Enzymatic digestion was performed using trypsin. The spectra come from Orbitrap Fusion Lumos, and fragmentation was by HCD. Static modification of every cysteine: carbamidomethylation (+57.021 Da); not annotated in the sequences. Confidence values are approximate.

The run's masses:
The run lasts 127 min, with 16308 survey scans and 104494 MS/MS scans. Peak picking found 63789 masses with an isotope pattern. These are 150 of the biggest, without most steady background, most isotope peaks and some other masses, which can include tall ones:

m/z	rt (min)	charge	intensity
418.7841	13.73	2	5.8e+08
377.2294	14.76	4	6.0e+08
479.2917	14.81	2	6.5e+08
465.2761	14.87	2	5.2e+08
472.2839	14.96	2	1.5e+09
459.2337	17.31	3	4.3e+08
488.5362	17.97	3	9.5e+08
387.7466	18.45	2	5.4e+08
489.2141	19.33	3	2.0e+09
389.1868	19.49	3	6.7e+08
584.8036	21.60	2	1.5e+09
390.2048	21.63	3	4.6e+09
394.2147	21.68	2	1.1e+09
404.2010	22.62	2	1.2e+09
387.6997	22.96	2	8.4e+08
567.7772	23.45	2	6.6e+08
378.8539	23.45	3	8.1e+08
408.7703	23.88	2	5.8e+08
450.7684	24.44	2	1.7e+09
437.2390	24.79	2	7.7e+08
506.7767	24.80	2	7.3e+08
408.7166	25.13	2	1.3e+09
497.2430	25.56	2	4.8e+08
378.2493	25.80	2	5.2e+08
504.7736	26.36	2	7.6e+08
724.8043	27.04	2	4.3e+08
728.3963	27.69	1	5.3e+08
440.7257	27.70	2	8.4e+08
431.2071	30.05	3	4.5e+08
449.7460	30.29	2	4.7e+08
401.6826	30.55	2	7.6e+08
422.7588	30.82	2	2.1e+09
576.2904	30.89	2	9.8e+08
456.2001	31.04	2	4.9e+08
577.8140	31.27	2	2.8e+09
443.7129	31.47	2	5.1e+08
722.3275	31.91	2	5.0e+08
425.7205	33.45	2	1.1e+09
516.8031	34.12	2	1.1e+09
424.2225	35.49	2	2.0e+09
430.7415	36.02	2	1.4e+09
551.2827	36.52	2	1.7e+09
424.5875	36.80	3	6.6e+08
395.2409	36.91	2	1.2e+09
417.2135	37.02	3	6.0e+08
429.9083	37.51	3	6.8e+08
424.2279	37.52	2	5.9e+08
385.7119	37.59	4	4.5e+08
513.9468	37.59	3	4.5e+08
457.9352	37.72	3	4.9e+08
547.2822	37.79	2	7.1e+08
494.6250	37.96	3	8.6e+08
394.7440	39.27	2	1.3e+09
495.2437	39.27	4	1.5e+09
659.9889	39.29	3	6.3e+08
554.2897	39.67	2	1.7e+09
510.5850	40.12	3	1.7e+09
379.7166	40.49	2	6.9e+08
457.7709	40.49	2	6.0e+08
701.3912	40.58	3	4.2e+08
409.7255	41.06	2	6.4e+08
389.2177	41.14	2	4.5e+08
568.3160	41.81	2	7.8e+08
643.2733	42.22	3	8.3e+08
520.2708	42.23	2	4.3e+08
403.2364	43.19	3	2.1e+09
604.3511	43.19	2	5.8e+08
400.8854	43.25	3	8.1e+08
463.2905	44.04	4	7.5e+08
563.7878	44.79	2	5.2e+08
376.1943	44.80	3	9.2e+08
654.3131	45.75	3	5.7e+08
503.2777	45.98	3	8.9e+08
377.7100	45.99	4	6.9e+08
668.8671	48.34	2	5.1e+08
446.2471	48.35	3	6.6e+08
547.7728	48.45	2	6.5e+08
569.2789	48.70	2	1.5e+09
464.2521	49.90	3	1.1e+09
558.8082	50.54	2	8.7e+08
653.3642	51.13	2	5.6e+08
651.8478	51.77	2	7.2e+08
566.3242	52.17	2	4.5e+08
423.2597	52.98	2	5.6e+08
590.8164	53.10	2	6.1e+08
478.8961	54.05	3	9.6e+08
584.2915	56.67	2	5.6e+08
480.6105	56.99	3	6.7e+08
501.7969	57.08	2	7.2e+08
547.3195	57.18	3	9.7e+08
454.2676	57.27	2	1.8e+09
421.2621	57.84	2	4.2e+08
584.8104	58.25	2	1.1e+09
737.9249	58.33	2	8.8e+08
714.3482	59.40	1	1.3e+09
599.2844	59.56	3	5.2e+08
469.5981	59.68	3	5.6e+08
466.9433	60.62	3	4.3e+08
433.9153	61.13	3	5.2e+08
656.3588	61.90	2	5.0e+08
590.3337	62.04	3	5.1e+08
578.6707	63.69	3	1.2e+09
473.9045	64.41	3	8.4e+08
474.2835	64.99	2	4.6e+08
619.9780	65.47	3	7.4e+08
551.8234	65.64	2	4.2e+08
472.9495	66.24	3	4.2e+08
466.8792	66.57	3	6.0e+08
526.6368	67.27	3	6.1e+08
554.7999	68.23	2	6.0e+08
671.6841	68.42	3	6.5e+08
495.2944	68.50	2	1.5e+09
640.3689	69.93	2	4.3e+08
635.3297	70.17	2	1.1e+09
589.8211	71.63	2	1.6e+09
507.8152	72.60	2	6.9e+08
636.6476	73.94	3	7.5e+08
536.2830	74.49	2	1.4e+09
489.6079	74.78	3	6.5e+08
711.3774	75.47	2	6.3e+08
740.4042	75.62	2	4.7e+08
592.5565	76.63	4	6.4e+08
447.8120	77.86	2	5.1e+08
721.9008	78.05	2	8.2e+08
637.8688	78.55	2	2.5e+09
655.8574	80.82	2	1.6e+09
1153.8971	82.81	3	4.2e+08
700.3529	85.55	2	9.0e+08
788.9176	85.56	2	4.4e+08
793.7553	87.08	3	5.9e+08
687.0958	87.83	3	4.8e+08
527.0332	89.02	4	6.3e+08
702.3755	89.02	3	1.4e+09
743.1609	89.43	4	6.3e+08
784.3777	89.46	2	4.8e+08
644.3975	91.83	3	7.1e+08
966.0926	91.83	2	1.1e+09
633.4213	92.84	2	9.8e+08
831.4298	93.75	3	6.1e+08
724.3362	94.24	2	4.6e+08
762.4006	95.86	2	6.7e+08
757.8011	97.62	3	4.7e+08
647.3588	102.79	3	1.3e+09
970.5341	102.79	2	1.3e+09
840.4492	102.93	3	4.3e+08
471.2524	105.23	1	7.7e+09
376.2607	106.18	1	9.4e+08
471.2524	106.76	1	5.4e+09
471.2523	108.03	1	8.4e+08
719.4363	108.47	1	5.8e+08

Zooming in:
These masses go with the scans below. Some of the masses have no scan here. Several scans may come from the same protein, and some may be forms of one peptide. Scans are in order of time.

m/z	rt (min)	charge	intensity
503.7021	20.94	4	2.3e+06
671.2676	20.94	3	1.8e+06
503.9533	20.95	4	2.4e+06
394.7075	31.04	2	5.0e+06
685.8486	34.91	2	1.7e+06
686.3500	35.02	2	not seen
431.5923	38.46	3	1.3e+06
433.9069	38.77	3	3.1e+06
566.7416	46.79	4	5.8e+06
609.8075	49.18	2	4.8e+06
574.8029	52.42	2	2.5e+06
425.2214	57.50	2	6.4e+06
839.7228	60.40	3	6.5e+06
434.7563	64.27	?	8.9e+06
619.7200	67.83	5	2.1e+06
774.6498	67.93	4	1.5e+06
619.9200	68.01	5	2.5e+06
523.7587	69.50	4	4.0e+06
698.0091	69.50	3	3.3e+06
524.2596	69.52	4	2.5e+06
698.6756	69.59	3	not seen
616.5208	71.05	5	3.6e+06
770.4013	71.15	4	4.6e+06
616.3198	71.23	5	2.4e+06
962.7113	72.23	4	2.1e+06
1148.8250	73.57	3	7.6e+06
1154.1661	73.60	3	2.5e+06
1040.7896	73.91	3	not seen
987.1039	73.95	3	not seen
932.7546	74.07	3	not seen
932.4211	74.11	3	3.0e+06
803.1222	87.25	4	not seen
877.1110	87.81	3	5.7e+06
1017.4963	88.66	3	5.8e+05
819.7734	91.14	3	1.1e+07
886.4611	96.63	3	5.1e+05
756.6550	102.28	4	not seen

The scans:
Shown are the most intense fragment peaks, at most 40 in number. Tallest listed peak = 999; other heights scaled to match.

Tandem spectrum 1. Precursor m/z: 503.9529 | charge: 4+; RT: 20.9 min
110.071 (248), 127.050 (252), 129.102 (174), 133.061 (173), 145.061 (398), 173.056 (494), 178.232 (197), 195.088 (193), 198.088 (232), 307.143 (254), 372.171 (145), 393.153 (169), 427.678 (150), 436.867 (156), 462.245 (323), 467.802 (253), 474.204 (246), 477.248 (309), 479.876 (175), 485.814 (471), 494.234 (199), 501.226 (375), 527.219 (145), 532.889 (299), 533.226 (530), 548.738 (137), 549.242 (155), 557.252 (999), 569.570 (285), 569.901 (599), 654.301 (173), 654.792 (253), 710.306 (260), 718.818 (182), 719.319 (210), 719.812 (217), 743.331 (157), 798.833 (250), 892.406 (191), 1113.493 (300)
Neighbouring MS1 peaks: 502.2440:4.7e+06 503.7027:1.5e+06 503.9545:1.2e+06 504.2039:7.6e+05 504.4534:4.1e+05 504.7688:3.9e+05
Best candidate: DGDQCEGHPCLNQGHCK as its M+1 isotope
Match confidence: 99%
Runners-up: n/a
Ion assignments: 110.071 Imm-H | 129.102 y1-H2O | 145.061 a2 | 173.056 b2 | 195.088 int. GH | 307.143 y2 | 372.171 y6++ | 501.226 y4 | 532.889 y13+++ | 533.226 y13+++ isotope | 548.738 y9-NH3++ | 549.242 y9-NH3++ isotope | 557.252 y9++ | 654.301 y11++ | 710.306 y12-NH3++ | 718.818 y12++ | 719.319 y12++ isotope | 743.331 y6 | 798.833 y13++ | 1113.493 y9

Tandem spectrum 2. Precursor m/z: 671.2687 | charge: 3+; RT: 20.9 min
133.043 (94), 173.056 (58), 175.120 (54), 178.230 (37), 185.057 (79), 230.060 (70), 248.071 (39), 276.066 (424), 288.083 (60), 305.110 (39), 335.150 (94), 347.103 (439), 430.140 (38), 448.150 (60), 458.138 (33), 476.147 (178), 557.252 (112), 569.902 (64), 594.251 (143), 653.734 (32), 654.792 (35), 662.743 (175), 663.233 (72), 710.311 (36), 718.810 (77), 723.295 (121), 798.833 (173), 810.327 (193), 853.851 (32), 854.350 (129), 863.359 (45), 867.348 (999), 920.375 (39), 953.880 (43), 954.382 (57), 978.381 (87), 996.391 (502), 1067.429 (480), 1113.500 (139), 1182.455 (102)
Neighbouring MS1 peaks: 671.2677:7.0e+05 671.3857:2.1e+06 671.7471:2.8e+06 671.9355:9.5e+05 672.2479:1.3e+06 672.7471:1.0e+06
Best candidate: DGDQCEGHPCLNQGHCK
Match confidence: 90%
Runners-up: n/a
Ion assignments: 133.043 Imm-C(cam) | 173.056 b2 | 288.083 b3 | 557.252 y9++ | 710.311 y12-NH3++ | 718.810 y12++ | 798.833 y13++ | 853.851 y14-H2O++ | 854.350 y14-NH3++ | 920.375 y15++ | 1113.500 y9
Looks chimeric with: CDAEGSECVCR [z=2] - 175.120 y1 | 276.066 b2 | 335.150 y2 | 347.103 b3 | 476.147 b4 | 594.251 y4 | 723.295 y5 | 810.327 y6 | 867.348 y7 | 996.391 y8 | 1067.429 y9 | 1182.455 y10

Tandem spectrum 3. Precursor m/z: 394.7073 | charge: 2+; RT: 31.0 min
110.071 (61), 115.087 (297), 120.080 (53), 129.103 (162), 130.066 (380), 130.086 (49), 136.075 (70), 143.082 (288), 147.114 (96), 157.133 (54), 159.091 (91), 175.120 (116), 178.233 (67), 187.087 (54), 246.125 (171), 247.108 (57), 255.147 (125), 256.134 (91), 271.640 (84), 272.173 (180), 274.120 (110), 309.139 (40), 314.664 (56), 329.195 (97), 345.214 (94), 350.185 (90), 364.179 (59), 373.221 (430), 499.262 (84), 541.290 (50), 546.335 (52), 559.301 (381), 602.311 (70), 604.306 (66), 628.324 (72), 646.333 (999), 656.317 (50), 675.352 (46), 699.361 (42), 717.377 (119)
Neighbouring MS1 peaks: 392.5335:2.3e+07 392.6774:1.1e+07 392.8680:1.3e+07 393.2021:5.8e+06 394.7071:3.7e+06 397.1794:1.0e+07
Best candidate: AASWTPR
Match confidence: 99%
Runners-up: n/a
Ion assignments: 115.087 a2 | 143.082 b2 | 159.091 Imm-W | 175.120 y1 | 246.125 int. SW-CO | 255.147 y2-NH3 | 271.640 y4-NH3++ | 272.173 y2 | 274.120 int. SW | 314.664 y5-H2O++ | 350.185 y6-H2O++ | 373.221 y3 | 541.290 y4-H2O | 559.301 y4 | 628.324 y5-H2O | 646.333 y5 | 699.361 y6-H2O | 717.377 y6

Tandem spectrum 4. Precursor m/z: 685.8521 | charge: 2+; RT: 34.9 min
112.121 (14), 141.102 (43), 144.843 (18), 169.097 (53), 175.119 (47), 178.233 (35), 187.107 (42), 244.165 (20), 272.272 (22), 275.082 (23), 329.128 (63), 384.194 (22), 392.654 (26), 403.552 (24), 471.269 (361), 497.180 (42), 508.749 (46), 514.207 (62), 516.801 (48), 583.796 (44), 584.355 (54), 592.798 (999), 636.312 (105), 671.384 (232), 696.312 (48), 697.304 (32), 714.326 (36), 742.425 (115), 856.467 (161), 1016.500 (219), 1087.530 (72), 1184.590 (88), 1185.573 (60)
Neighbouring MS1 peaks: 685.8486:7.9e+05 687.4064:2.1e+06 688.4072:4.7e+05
Best candidate: VSPACNASLPAQR
Match confidence: 90%
Runners-up: n/a
Ion assignments: 169.097 b2-H2O | 175.119 y1 | 187.107 b2 | 275.082 int. CN | 329.128 int. PAC | 471.269 y4 | 508.749 y9++ | 514.207 int. PACNA | 583.796 y11-H2O++ | 584.355 y5 | 592.798 y11++ | 636.312 y12++ | 671.384 y6 | 742.425 y7 | 856.467 y8 | 1016.500 y9 | 1087.530 y10 | 1184.590 y11

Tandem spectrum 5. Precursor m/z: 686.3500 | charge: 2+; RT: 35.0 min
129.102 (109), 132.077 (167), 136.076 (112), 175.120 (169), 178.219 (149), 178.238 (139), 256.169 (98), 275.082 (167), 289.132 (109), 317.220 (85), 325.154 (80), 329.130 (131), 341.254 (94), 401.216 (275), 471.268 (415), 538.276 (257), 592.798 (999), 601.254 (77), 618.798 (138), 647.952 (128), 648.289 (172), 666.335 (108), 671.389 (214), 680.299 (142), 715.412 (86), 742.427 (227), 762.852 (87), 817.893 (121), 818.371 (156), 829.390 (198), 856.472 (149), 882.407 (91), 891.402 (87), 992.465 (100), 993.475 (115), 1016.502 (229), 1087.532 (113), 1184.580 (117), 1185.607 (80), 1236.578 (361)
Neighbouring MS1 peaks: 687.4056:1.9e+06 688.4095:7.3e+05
Best candidate: VSPACNASLPAQR as its M+1 isotope
Match confidence: 99%
Runners-up: n/a
Ion assignments: 175.120 y1 | 256.169 a3 | 275.082 int. CN | 329.130 int. PAC | 471.268 y4 | 592.798 y11++ | 671.389 y6 | 742.427 y7 | 856.472 y8 | 882.407 b9-H2O | 1016.502 y9 | 1087.532 y10 | 1184.580 y11

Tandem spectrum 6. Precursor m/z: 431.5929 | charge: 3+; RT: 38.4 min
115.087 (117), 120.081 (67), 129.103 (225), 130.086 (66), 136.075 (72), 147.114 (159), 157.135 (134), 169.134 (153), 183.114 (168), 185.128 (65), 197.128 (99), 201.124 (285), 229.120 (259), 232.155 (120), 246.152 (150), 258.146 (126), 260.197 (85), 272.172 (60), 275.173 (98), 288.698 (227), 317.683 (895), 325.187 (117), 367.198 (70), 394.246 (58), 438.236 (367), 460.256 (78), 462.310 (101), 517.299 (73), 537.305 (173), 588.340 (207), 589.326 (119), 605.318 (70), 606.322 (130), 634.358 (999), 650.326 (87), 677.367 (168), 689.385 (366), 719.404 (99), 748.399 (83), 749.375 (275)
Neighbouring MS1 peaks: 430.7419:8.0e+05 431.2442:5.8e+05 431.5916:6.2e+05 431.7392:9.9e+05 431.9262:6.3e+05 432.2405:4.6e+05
Best candidate: PKPAPITAEIQK
Match confidence: 99%
Runners-up: n/a
Ion assignments: 129.103 y1-H2O | 130.086 y1-NH3 | 147.114 y1 | 246.152 b5++ | 258.146 y2-NH3 | 275.173 y2 | 394.246 b4 | 517.299 y4 | 588.340 y5 | 689.385 y6

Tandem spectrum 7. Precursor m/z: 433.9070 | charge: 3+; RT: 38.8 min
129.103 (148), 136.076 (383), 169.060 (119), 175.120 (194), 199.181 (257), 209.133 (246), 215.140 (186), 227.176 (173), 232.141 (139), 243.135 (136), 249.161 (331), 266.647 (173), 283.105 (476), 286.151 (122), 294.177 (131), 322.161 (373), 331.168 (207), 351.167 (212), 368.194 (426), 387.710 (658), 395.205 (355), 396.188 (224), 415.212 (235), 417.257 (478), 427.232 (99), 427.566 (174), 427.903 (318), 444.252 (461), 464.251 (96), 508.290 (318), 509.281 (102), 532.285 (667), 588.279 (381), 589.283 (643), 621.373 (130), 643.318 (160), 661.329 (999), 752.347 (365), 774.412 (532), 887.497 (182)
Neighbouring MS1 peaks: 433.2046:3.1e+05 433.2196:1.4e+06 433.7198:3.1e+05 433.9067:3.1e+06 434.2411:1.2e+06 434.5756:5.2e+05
Best candidate: QGNILLEDGKGR
Match confidence: 99%
Runners-up: n/a
Ion assignments: 169.060 b2-NH3 | 175.120 y1 | 199.181 int. IL-CO | 209.133 y4++ | 215.140 int. LE-CO | 227.176 int. IL | 232.141 y2 | 243.135 int. LE | 266.647 y5++ | 283.105 b3-NH3 | 322.161 y6-H2O++ | 331.168 y6++ | 387.710 y7++ | 395.205 b4-H2O | 396.188 b4-NH3 | 417.257 y4 | 427.903 parent-H2O+++ | 444.252 y8++ | 508.290 b5-H2O | 532.285 y5 | 621.373 b6-H2O | 643.318 y6-H2O | 661.329 y6 | 774.412 y7 | 887.497 y8

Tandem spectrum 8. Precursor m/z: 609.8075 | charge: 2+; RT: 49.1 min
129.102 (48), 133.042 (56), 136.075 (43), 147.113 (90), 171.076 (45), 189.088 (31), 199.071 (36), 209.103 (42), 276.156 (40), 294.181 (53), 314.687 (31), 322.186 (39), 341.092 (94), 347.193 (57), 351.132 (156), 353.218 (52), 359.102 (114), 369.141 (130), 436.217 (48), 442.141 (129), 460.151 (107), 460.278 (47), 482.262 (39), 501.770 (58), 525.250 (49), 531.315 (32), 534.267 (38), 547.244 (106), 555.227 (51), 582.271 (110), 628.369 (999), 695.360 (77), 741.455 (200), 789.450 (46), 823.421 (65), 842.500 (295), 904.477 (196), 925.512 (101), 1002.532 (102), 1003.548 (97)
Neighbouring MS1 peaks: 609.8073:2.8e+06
Best candidate: ESCTLPALAEK
Match confidence: 75%
Runners-up: n/a
Ion assignments: 129.102 y1-H2O | 133.042 Imm-C(cam) | 147.113 y1 | 189.088 a2 | 199.071 b2-H2O | 276.156 y2 | 314.687 y6++ | 347.193 y3 | 353.218 int. PALA | 359.102 b3-H2O | 460.151 b4-H2O | 460.278 y4 | 482.262 int. PALAE | 501.770 y9++ | 531.315 y5 | 628.369 y6 | 741.455 y7 | 842.500 y8 | 1002.532 y9

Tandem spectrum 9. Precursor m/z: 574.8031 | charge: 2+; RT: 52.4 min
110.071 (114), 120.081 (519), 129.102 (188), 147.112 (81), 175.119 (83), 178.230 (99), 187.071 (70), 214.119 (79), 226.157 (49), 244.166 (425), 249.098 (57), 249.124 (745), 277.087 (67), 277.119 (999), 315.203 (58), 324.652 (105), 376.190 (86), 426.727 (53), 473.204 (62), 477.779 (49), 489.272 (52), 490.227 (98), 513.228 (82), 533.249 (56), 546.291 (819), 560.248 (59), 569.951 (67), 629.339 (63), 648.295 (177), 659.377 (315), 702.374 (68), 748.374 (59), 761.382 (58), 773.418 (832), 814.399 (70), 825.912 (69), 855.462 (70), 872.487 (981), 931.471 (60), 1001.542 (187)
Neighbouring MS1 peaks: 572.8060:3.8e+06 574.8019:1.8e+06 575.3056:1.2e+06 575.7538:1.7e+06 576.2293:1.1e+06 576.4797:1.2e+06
Best candidate: FEVNIGSSAPK
Match confidence: 99%
Runners-up: n/a
Ion assignments: 120.081 Imm-F | 129.102 y1-H2O | 147.112 y1 | 214.119 int. VN | 226.157 y2-H2O | 244.166 y2 | 249.124 a2 | 277.119 b2 | 315.203 y3 | 376.190 b3 | 473.204 b4-NH3 | 489.272 y5 | 490.227 b4 | 546.291 y6 | 659.377 y7 | 773.418 y8 | 855.462 y9-NH3 | 872.487 y9 | 1001.542 y10

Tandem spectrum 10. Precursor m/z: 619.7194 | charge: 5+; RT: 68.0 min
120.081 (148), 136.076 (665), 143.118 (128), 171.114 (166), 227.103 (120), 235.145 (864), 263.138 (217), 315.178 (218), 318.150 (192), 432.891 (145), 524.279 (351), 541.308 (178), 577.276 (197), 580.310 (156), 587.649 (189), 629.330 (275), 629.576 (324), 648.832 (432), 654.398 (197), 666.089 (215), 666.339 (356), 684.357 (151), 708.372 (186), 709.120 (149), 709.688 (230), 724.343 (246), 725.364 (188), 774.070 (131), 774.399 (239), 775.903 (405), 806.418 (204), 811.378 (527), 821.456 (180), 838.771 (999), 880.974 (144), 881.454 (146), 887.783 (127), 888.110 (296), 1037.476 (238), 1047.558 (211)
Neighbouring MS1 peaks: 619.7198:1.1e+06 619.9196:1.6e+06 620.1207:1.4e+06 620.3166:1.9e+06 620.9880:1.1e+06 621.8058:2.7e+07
Best candidate: YVAVM[Oxidation]PPHIGDHPLTGAYTVTLDGRGPSR as its M+1 isotope
Match confidence: 85%
Runners-up: n/a
Ion assignments: 136.076 Imm-Y | 143.118 int. VA-CO | 171.114 int. VA | 235.145 a2 | 263.138 b2 | 315.178 y6++ | 318.150 int. AVM[Oxidation] | 587.649 y17+++ | 774.070 y22+++ | 774.399 b7 | 775.903 y15++ | 806.418 y23+++ | 838.771 y24+++ | 880.974 y17++ | 887.783 y25+++ | 888.110 y25+++ isotope

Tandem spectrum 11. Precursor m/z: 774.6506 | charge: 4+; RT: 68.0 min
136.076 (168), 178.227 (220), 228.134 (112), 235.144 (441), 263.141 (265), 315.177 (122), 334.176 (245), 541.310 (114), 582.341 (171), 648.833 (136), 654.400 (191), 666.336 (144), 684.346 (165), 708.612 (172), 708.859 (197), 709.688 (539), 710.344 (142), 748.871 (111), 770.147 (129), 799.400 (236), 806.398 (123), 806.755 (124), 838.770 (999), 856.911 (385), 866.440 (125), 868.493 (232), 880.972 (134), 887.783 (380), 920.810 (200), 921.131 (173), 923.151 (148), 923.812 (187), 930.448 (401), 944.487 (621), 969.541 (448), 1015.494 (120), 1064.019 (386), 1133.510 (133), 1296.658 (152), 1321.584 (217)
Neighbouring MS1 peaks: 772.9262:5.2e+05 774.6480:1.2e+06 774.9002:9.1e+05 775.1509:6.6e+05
Best candidate: YVAVM[Oxidation]PPHIGDHPLTGAYTVTLDGRGPSR as its M+2 isotope
Match confidence: 60%
Runners-up: n/a
Ion assignments: 136.076 Imm-Y | 235.144 a2 | 263.141 b2 | 315.177 y6++ | 334.176 b3 | 708.612 y27++++ | 708.859 y27++++ isotope | 838.770 y24+++ | 880.972 y17++ | 887.783 y25+++ | 920.810 y26+++ | 944.487 y27+++

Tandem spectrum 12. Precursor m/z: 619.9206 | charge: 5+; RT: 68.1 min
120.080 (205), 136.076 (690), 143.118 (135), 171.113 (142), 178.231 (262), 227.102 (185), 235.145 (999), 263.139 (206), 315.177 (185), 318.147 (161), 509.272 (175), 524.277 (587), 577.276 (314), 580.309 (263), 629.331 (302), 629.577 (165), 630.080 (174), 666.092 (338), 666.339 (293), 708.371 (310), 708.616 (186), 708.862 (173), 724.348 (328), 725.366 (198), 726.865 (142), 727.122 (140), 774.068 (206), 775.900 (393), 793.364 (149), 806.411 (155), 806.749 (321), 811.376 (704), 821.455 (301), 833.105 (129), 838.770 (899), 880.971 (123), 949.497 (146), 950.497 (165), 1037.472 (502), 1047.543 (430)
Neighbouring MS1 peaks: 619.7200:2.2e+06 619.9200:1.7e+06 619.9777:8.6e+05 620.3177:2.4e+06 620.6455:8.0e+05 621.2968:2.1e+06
Best candidate: YVAVM[Oxidation]PPHIGDHPLTGAYTVTLDGRGPSR as its M+2 isotope
Match confidence: 90%
Runners-up: n/a
Ion assignments: 136.076 Imm-Y | 235.145 a2 | 263.139 b2 | 315.177 y6++ | 318.147 int. AVM[Oxidation] | 725.366 y14++ | 774.068 y22+++ | 775.900 y15++ | 806.411 y23+++ | 806.749 y23+++ isotope | 838.770 y24+++ | 880.971 y17++ | 949.497 y18++

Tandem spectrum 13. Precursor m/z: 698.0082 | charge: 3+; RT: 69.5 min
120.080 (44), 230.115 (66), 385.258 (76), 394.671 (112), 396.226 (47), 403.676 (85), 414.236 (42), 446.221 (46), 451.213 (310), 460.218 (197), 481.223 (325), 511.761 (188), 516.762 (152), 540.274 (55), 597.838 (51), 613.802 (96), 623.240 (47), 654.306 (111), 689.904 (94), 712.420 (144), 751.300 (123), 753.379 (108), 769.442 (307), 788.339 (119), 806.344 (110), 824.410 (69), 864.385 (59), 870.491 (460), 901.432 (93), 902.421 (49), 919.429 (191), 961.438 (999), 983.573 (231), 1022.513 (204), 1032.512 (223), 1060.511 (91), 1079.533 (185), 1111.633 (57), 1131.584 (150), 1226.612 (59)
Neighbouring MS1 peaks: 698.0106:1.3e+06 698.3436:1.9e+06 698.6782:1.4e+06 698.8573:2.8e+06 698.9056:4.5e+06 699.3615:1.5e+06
Best candidate: HSHDELSILVPLQQCCR
Match confidence: 90%
Runners-up: n/a
Ion assignments: 394.671 b7-H2O++ | 403.676 b7++ | 451.213 b8-H2O++ | 460.218 b8++ | 481.223 y7++ | 516.762 b9++ | 623.240 y4 | 751.300 y5 | 788.339 b7-H2O | 806.344 b7 | 864.385 y6 | 919.429 b8 | 961.438 y7 | 1032.512 b9 | 1060.511 y8 | 1131.584 b10
Looks chimeric with: LATQLTGPVMPIR [z=2] - 385.258 y3 | 414.236 b4 | 712.420 y6 | 769.442 y7 | 870.491 y8 | 983.573 y9 | 1111.633 y10

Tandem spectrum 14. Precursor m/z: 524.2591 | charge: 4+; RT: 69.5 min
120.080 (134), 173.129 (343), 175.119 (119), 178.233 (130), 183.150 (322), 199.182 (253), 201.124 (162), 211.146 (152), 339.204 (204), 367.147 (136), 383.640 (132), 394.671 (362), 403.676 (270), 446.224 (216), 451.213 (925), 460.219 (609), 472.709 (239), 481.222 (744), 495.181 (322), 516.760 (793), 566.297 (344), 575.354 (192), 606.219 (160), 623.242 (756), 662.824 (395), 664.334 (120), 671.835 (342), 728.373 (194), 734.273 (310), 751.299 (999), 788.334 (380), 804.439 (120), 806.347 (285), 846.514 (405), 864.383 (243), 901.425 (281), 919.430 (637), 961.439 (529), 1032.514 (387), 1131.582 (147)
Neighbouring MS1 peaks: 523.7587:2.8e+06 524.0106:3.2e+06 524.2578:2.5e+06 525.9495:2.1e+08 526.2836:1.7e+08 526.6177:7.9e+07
Best candidate: HSHDELSILVPLQQCCR as its M+2 isotope
Match confidence: 99%
Runners-up: n/a
Ion assignments: 173.129 int. LS-CO | 175.119 y1 | 183.150 int. PL-CO | 201.124 int. LS | 211.146 int. PL | 339.204 int. PLQ | 394.671 b7-H2O++ | 403.676 b7++ | 451.213 b8-H2O++ | 460.219 b8++ | 472.709 y7-NH3++ | 481.222 y7++ | 495.181 y3 | 516.760 b9++ | 566.297 b10++ | 623.242 y4 | 734.273 y5-NH3 | 751.299 y5 | 788.334 b7-H2O | 806.347 b7 | 864.383 y6 | 901.425 b8-H2O | 919.430 b8 | 961.439 y7 | 1032.514 b9 | 1131.582 b10

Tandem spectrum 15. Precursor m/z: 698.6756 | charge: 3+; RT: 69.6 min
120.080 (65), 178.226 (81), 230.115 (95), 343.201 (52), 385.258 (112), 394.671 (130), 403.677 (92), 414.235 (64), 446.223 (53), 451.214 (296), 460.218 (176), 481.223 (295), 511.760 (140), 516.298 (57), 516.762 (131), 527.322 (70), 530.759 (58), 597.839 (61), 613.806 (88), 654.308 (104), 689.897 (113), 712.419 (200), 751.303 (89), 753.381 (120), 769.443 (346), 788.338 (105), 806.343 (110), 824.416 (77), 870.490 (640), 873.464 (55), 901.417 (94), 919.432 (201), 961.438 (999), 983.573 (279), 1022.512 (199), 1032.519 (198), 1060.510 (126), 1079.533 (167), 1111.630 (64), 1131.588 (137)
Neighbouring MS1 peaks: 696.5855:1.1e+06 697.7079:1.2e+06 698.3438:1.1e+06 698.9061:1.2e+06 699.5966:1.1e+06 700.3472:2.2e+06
Best candidate: HSHDELSILVPLQQCCR as its M+2 isotope
Match confidence: 90%
Runners-up: n/a
Ion assignments: 394.671 b7-H2O++ | 403.677 b7++ | 451.214 b8-H2O++ | 460.218 b8++ | 481.223 y7++ | 516.762 b9++ | 530.759 y8++ | 751.303 y5 | 788.338 b7-H2O | 806.343 b7 | 901.417 b8-H2O | 919.432 b8 | 961.438 y7 | 1032.519 b9 | 1060.510 y8 | 1131.588 b10

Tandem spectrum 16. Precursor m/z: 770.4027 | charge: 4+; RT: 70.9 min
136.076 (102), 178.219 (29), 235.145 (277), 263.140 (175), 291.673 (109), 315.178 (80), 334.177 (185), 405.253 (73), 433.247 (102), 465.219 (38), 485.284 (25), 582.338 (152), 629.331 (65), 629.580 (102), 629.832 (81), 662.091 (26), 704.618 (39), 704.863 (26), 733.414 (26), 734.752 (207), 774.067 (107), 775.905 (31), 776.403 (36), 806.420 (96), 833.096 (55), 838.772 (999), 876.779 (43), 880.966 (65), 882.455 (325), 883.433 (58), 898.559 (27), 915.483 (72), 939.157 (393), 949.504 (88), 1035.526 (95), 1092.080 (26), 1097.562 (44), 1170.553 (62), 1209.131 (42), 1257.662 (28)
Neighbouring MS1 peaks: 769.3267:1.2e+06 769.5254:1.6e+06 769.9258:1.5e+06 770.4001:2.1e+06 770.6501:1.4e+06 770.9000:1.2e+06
Best candidate: YVAVMPPHIGDHPLTGAYTVTLDGRGPSR as its M+1 isotope
Match confidence: 90%
Runners-up: n/a
Ion assignments: 136.076 Imm-Y | 235.145 a2 | 263.140 b2 | 315.178 y6++ | 334.177 b3 | 405.253 a4 | 433.247 b4 | 704.618 y27++++ | 774.067 y22+++ | 775.905 y15++ | 776.403 y15++ isotope | 806.420 y23+++ | 838.772 y24+++ | 880.966 y17++ | 882.455 y25+++ | 915.483 y26+++ | 939.157 y27+++ | 949.504 y18++ | 1035.526 y20++ | 1092.080 y21++ | 1209.131 y23++ | 1257.662 y24++

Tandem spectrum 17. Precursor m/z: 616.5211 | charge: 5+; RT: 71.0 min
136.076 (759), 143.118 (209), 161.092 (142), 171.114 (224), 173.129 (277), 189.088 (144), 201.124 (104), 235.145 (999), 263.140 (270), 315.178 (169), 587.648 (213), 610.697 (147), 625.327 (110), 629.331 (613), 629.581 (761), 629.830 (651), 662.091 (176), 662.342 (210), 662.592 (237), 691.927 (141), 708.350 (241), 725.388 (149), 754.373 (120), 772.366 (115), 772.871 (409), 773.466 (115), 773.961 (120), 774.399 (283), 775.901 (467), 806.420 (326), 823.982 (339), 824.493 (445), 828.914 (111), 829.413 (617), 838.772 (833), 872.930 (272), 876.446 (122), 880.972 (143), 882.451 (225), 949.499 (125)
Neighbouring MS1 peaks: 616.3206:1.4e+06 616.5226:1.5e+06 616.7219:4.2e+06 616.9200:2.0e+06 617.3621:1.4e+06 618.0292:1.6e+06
Best candidate: YVAVMPPHIGDHPLTGAYTVTLDGRGPSR as its M+1 isotope
Match confidence: 90%
Runners-up: n/a
Ion assignments: 136.076 Imm-Y | 235.145 a2 | 263.140 b2 | 315.178 y6++ | 587.648 y17+++ | 725.388 y14++ | 775.901 y15++ | 806.420 y23+++ | 838.772 y24+++ | 880.972 y17++ | 882.451 y25+++ | 949.499 y18++

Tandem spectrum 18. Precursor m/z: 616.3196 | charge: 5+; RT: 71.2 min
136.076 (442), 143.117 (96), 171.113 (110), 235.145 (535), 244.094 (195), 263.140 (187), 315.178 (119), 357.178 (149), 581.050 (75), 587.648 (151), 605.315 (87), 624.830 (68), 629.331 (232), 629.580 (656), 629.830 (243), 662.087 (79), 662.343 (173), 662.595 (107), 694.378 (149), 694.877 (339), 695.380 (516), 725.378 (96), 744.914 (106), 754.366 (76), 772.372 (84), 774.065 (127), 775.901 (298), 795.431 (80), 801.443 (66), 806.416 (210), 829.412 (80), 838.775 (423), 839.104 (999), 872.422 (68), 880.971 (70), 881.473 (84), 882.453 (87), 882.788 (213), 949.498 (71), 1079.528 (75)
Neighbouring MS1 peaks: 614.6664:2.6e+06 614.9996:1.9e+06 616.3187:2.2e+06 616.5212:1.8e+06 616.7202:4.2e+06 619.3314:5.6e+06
Best candidate: YVAVMPPHIGDHPLTGAYTVTLDGRGPSR
Match confidence: 90%
Runners-up: n/a
Ion assignments: 136.076 Imm-Y | 235.145 a2 | 263.140 b2 | 315.178 y6++ | 587.648 y17+++ | 725.378 y14++ | 774.065 y22+++ | 775.901 y15++ | 806.416 y23+++ | 838.775 y24+++ | 839.104 y24+++ isotope | 880.971 y17++ | 881.473 y17++ isotope | 882.453 y25+++ | 882.788 y25+++ isotope | 949.498 y18++

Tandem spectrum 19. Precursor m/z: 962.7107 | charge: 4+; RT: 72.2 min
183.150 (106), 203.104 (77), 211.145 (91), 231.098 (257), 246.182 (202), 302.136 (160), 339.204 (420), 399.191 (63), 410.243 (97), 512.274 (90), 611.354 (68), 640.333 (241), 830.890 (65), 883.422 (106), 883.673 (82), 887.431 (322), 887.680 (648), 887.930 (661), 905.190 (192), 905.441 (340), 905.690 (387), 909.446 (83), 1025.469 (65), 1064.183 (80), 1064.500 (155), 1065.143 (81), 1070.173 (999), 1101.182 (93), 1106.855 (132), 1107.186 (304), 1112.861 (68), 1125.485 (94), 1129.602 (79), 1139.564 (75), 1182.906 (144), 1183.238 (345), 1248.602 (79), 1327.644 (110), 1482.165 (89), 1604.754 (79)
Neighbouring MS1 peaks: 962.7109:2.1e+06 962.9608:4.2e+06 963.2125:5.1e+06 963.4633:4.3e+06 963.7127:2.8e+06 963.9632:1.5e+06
Best candidate: TEAPIQPEEQASASMTARPYSTQDESGNFLHIDVK
Match confidence: 90%
Runners-up: n/a
Ion assignments: 203.104 a2 | 231.098 b2 | 246.182 y2 | 302.136 b3 | 339.204 int. PIQ | 399.191 b4 | 410.243 int. APIQ | 512.274 b5 | 611.354 y5 | 640.333 b6 | 887.431 y32++++ | 887.680 y32++++ isotope | 887.930 y32++++ 2nd isotope | 905.190 y33++++ | 905.441 y33++++ isotope | 905.690 y33++++ 2nd isotope | 1070.173 y29+++ | 1112.861 y30+++ | 1129.602 y10 | 1139.564 y20++ | 1182.906 y32+++ | 1183.238 y32+++ isotope | 1248.602 y22++ | 1327.644 y24++ | 1604.754 y29++

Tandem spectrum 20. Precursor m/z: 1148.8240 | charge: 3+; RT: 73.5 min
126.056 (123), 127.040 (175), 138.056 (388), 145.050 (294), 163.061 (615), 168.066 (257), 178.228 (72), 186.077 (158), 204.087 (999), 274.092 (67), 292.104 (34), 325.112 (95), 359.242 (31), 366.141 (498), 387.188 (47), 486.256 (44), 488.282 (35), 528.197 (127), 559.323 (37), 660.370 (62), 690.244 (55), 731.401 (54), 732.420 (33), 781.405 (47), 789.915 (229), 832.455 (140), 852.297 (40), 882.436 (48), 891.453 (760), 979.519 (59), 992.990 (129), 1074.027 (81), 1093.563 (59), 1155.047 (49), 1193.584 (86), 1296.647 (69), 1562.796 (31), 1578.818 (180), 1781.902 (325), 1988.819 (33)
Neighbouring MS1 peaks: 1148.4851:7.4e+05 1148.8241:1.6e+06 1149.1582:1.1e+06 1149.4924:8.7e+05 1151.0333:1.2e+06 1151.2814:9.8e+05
Best candidate: SLGEVNFTATAEALR with an N-glycan of about 1865 Da, composition not settled, taking the precursor as the M+1 isotope peak
Match confidence: 90%
Runners-up: n/a
Ion assignments: 138.056 oxonium HexNAc fragment | 168.066 oxonium HexNAc-2H2O | 186.077 oxonium HexNAc-H2O | 204.087 oxonium HexNAc | 359.242 y3 | 366.141 oxonium HexHexNAc | 387.188 b4 | 486.256 b5 | 488.282 y4 | 528.197 oxonium Hex2HexNAc | 559.323 y5 | 660.370 y6 | 731.401 y7 | 789.915 Y0++ | 832.455 y8 | 891.453 Y1++ | 979.519 y9 | 992.990 Y2++ | 1074.027 Y3++ | 1093.563 y10 | 1155.047 Y4++ | 1578.818 Y0 | 1781.902 Y1

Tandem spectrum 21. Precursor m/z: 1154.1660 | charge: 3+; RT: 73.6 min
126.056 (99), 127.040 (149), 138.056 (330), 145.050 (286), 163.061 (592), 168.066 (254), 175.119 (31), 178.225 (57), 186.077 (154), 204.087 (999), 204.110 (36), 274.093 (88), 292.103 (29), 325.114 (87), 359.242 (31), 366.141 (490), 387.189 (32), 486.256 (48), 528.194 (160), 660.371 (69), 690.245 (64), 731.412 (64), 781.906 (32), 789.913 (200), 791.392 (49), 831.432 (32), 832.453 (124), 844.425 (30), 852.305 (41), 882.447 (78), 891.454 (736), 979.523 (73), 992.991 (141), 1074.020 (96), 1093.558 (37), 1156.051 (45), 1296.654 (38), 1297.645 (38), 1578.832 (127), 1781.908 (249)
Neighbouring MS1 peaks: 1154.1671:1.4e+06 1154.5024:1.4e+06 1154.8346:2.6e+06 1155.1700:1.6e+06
Best candidate: SLGEVNFTATAEALR plus an N-glycan near 1882 Da; its composition is open
Match confidence: 90%
Runners-up: n/a
Ion assignments: 138.056 oxonium HexNAc fragment | 168.066 oxonium HexNAc-2H2O | 175.119 y1 | 186.077 oxonium HexNAc-H2O | 204.087 oxonium HexNAc | 274.093 oxonium NeuAc-H2O | 292.103 oxonium NeuAc | 359.242 y3 | 366.141 oxonium HexHexNAc | 387.189 b4 | 486.256 b5 | 528.194 oxonium Hex2HexNAc | 660.371 y6 | 731.412 y7 | 789.913 Y0++ | 832.453 y8 | 891.454 Y1++ | 979.523 y9 | 992.991 Y2++ | 1074.020 Y3++ | 1093.558 y10 | 1578.832 Y0 | 1781.908 Y1

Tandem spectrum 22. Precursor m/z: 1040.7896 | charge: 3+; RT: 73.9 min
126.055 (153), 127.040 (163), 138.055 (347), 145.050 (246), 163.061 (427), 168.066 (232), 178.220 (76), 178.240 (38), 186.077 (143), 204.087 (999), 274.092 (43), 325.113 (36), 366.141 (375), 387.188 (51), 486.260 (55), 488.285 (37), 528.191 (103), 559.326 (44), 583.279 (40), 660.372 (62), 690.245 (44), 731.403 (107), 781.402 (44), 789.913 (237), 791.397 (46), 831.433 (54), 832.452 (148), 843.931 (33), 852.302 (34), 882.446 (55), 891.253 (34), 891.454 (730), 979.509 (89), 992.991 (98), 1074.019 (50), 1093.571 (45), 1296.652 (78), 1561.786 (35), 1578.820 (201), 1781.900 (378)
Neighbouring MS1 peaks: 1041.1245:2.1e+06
Best candidate: SLGEVNFTATAEALR with an N-glycan of about 1541 Da, composition not settled, taking the precursor as the M+1 isotope peak
Match confidence: 90%
Runners-up: n/a
Ion assignments: 138.055 oxonium HexNAc fragment | 168.066 oxonium HexNAc-2H2O | 186.077 oxonium HexNAc-H2O | 204.087 oxonium HexNAc | 366.141 oxonium HexHexNAc | 387.188 b4 | 486.260 b5 | 488.285 y4 | 528.191 oxonium Hex2HexNAc | 559.326 y5 | 583.279 b6-NH3 | 660.372 y6 | 731.403 y7 | 789.913 Y0++ | 832.452 y8 | 891.454 Y1++ | 979.509 y9 | 992.991 Y2++ | 1074.019 Y3++ | 1093.571 y10 | 1578.820 Y0 | 1781.900 Y1

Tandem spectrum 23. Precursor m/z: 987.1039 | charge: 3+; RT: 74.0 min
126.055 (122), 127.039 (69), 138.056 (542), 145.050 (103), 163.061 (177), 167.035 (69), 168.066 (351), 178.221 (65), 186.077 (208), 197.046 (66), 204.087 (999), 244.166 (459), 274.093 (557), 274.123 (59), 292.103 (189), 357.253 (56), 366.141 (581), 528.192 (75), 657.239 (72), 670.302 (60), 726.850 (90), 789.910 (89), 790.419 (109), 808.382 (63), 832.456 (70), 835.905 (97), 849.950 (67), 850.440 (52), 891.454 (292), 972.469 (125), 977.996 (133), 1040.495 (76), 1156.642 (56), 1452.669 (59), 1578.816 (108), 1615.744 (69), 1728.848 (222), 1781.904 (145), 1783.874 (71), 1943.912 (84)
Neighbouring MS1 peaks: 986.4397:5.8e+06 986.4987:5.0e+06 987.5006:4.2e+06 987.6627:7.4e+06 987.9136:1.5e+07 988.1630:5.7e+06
Best candidate: none found

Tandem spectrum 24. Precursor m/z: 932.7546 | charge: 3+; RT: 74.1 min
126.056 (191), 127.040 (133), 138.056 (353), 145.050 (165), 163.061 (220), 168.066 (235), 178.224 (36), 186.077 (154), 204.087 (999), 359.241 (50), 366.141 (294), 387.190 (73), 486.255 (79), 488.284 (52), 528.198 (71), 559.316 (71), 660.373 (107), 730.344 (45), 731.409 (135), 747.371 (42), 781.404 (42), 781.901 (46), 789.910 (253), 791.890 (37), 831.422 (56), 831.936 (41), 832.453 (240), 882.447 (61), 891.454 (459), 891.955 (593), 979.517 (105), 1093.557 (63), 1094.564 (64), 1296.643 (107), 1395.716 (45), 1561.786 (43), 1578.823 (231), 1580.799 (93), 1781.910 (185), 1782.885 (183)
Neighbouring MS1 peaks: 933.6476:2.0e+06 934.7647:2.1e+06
Best candidate: SLGEVN[Glycan:HexNAc2Hex5]FTATAEALR as its M+1 isotope
Match confidence: 90%
Runners-up: n/a
Ion assignments: 138.056 oxonium HexNAc fragment | 168.066 oxonium HexNAc-2H2O | 186.077 oxonium HexNAc-H2O | 204.087 oxonium HexNAc | 359.241 y3 | 366.141 oxonium HexHexNAc | 387.190 b4 | 486.255 b5 | 488.284 y4 | 528.198 oxonium Hex2HexNAc | 559.316 y5 | 660.373 y6 | 730.344 b7-NH3 | 731.409 y7 | 747.371 b7 | 789.910 Y0++ | 832.453 y8 | 891.454 Y1++ | 891.955 Y1++ isotope | 979.517 y9 | 1093.557 y10 | 1094.564 y10 isotope | 1578.823 Y0 | 1781.910 Y1

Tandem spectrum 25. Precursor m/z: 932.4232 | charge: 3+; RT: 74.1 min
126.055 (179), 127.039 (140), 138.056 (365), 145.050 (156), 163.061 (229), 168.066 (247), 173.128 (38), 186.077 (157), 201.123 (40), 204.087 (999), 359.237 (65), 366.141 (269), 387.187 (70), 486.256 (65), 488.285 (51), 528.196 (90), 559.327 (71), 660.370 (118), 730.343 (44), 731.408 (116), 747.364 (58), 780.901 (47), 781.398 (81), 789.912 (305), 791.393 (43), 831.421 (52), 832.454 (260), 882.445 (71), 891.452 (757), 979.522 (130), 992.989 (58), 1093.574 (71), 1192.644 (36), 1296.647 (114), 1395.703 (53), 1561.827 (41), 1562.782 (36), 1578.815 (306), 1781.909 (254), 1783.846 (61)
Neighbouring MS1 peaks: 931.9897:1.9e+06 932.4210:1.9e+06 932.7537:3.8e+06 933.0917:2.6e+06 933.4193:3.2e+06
Best candidate: SLGEVNFTATAEALR plus an N-glycan near 1216 Da; its composition is open
Match confidence: 90%
Runners-up: n/a
Ion assignments: 138.056 oxonium HexNAc fragment | 168.066 oxonium HexNAc-2H2O | 173.128 a2 | 186.077 oxonium HexNAc-H2O | 201.123 b2 | 204.087 oxonium HexNAc | 359.237 y3 | 366.141 oxonium HexHexNAc | 387.187 b4 | 486.256 b5 | 488.285 y4 | 528.196 oxonium Hex2HexNAc | 559.327 y5 | 660.370 y6 | 730.343 b7-NH3 | 731.408 y7 | 747.364 b7 | 789.912 Y0++ | 832.454 y8 | 891.452 Y1++ | 979.522 y9 | 992.989 Y2++ | 1093.574 y10 | 1192.644 y11 | 1578.815 Y0 | 1781.909 Y1

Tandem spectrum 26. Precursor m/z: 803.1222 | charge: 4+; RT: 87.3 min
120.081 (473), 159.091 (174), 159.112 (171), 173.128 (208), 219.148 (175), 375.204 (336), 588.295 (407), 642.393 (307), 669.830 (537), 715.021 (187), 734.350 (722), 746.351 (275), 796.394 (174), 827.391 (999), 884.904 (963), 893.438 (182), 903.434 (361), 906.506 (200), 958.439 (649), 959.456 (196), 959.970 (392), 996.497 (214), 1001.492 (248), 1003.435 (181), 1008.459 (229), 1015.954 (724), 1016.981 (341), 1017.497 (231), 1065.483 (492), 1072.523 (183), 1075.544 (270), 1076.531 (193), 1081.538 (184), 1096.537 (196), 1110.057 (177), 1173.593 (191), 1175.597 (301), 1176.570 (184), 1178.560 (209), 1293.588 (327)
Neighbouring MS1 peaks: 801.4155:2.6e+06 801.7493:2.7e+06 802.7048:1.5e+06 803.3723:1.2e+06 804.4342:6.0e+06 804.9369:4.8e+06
Best candidate: FLHQYGFDGLDFDWEYPGFRGSPSQDK as its M+1 isotope
Match confidence: 90%
Runners-up: n/a
Ion assignments: 120.081 Imm-F | 159.091 Imm-W | 588.295 y11++ | 669.830 y12++ | 734.350 y13++ | 827.391 y14++ | 884.904 y15++ | 893.438 b7 | 958.439 y16++ | 1008.459 b8 | 1015.954 y17++ | 1065.483 b9 | 1175.597 y11 | 1178.560 b10 | 1293.588 b11

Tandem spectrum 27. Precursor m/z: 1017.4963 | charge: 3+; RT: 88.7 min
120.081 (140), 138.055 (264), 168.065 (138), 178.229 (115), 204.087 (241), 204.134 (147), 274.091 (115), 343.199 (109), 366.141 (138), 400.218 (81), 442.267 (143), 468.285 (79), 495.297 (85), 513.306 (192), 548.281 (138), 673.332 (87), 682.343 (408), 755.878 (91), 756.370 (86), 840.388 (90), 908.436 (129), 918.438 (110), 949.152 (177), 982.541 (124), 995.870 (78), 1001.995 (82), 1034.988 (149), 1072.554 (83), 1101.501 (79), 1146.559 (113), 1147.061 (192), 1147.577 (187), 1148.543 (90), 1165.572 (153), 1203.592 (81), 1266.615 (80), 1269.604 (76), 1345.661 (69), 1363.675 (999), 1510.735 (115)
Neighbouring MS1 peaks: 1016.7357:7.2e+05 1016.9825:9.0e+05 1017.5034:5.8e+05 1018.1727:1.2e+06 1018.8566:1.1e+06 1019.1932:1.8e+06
Best candidate: LSAAVAPVCLPSADTSFPTGSLCTVTGWGK
Match confidence: 90%
Runners-up: n/a
Ion assignments: 120.081 Imm-F | 204.134 y2 | 343.199 b4 | 442.267 b5 | 495.297 b6-H2O | 513.306 b6 | 548.281 y5 | 673.332 y13-H2O++ | 682.343 y13++ | 755.878 y14++ | 908.436 y8 | 982.541 b10 | 1034.988 y20++ | 1147.577 y11-H2O | 1148.543 y11-NH3 | 1165.572 y11 | 1266.615 y12 | 1269.604 y24++ | 1345.661 y13-H2O | 1363.675 y13 | 1510.735 y14

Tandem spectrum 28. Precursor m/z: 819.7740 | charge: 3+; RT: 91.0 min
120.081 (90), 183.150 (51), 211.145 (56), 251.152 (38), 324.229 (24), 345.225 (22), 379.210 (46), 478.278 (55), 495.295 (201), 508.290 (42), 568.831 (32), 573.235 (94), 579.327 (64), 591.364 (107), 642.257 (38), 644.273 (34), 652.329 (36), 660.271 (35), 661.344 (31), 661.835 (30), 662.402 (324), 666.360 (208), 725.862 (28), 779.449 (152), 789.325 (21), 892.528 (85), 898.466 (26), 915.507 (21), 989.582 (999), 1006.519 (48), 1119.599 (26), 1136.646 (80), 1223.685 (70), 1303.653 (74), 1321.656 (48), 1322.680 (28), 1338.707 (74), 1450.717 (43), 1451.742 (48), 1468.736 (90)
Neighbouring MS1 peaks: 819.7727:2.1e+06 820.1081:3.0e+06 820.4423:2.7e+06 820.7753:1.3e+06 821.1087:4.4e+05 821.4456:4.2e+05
Best candidate: IHQVLAPSCLDSFPLLSAYVAR
Match confidence: 99%
Runners-up: n/a
Ion assignments: 120.081 Imm-F | 183.150 int. PL-CO | 211.145 int. PL | 251.152 b2 | 324.229 int. PLL | 345.225 y3 | 379.210 b3 | 478.278 b4 | 495.295 y9++ | 508.290 y4 | 568.831 y10++ | 573.235 int. PSCLD | 579.327 y5 | 591.364 b5 | 652.329 b12-H2O++ | 660.271 int. PSCLDS | 662.402 b6 | 666.360 y6 | 725.862 b13-H2O++ | 779.449 y7 | 892.528 y8 | 898.466 y16++ | 989.582 y9 | 1006.519 b9 | 1119.599 b10 | 1136.646 y10 | 1223.685 y11 | 1303.653 b12-H2O | 1321.656 b12 | 1338.707 y12 | 1450.717 b13-H2O | 1468.736 b13

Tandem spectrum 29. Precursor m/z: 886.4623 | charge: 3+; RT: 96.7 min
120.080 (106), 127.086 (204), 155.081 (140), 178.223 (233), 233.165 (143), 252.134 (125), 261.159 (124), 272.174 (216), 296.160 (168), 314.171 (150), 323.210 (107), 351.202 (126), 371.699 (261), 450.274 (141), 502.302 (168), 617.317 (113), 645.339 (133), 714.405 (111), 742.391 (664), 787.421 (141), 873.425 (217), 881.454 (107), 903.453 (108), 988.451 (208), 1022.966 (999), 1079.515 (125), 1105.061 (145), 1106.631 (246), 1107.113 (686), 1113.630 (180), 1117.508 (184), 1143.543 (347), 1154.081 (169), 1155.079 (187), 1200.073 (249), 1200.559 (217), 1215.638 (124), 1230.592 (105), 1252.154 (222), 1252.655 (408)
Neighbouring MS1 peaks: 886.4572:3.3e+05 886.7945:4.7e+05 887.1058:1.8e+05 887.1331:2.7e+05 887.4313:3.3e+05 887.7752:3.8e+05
Best candidate: GPPVVLEATLHLAEIEDMPPFEPR
Match confidence: 90%
Runners-up: n/a
Ion assignments: 120.080 Imm-F | 127.086 a2 | 155.081 b2 | 252.134 b3 | 272.174 y2 | 314.171 y5-H2O++ | 323.210 a4 | 351.202 b4 | 371.699 y6++ | 450.274 b5 | 645.339 y5 | 714.405 b14++ | 742.391 y6 | 873.425 y7 | 988.451 y8 | 1117.508 y9 | 1154.081 y20++ | 1230.592 y10 | 1252.154 y22++ | 1252.655 y22++ isotope

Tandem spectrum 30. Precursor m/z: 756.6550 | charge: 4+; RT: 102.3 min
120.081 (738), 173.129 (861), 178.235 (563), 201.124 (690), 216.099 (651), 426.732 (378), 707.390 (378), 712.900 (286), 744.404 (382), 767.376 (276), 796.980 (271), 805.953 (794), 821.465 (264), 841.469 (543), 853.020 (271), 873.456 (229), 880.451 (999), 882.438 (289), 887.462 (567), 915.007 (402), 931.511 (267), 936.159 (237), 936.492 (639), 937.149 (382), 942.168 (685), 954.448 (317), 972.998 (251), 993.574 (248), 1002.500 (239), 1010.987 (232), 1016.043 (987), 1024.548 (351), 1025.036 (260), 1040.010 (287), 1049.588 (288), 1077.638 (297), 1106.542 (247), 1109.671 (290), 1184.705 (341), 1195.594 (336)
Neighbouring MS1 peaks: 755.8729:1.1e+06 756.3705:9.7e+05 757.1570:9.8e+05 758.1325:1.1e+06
Best candidate: SLDLSHNLISDFAWSDLHSLSALQLLK
Match confidence: 90%
Runners-up: n/a
Ion assignments: 120.081 Imm-F | 173.129 a2 | 201.124 b2 | 712.900 y13++ | 767.376 b7 | 805.953 y14++ | 841.469 y15++ | 880.451 b8 | 915.007 y16++ | 1016.043 y18++ | 1109.671 y10 | 1195.594 b11

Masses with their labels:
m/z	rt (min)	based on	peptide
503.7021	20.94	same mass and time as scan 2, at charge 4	DGDQCEGHPCLNQGHCK
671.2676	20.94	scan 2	DGDQCEGHPCLNQGHCK
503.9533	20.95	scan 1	DGDQCEGHPCLNQGHCK as its M+1 isotope
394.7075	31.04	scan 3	AASWTPR
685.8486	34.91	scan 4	VSPACNASLPAQR
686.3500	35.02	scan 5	VSPACNASLPAQR as its M+1 isotope
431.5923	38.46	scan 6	PKPAPITAEIQK
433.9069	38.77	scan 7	QGNILLEDGKGR
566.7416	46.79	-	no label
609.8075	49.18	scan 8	ESCTLPALAEK (uncertain)
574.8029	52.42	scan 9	FEVNIGSSAPK
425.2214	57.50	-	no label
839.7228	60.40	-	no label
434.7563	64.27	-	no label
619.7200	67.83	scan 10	YVAVM[Oxidation]PPHIGDHPLTGAYTVTLDGRGPSR as its M+1 isotope
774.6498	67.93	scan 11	YVAVM[Oxidation]PPHIGDHPLTGAYTVTLDGRGPSR as its M+2 isotope (uncertain)
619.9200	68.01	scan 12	YVAVM[Oxidation]PPHIGDHPLTGAYTVTLDGRGPSR as its M+2 isotope
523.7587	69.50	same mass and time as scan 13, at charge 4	HSHDELSILVPLQQCCR
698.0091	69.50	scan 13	HSHDELSILVPLQQCCR
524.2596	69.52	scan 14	HSHDELSILVPLQQCCR as its M+2 isotope
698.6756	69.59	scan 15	HSHDELSILVPLQQCCR as its M+2 isotope
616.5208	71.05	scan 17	YVAVMPPHIGDHPLTGAYTVTLDGRGPSR as its M+1 isotope
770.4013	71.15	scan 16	YVAVMPPHIGDHPLTGAYTVTLDGRGPSR as its M+1 isotope
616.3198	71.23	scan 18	YVAVMPPHIGDHPLTGAYTVTLDGRGPSR
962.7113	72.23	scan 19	TEAPIQPEEQASASMTARPYSTQDESGNFLHIDVK
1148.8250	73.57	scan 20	SLGEVNFTATAEALR with an N-glycan of about 1865 Da, composition not settled, taking the precursor as the M+1 isotope peak
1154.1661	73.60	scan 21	SLGEVNFTATAEALR carrying about 1882 Da of N-glycan of unsettled composition
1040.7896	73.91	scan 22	SLGEVNFTATAEALR plus an N-glycan near 1541 Da; its composition is open, taking the precursor as the M+1 isotope peak
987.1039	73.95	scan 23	no label
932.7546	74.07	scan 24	SLGEVN[Glycan:HexNAc2Hex5]FTATAEALR as its M+1 isotope
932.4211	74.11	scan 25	SLGEVNFTATAEALR carrying about 1216 Da of N-glycan of unsettled composition
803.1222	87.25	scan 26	FLHQYGFDGLDFDWEYPGFRGSPSQDK as its M+1 isotope
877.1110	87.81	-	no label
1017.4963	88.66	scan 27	LSAAVAPVCLPSADTSFPTGSLCTVTGWGK
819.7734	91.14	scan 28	IHQVLAPSCLDSFPLLSAYVAR
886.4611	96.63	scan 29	GPPVVLEATLHLAEIEDMPPFEPR
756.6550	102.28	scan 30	SLDLSHNLISDFAWSDLHSLSALQLLK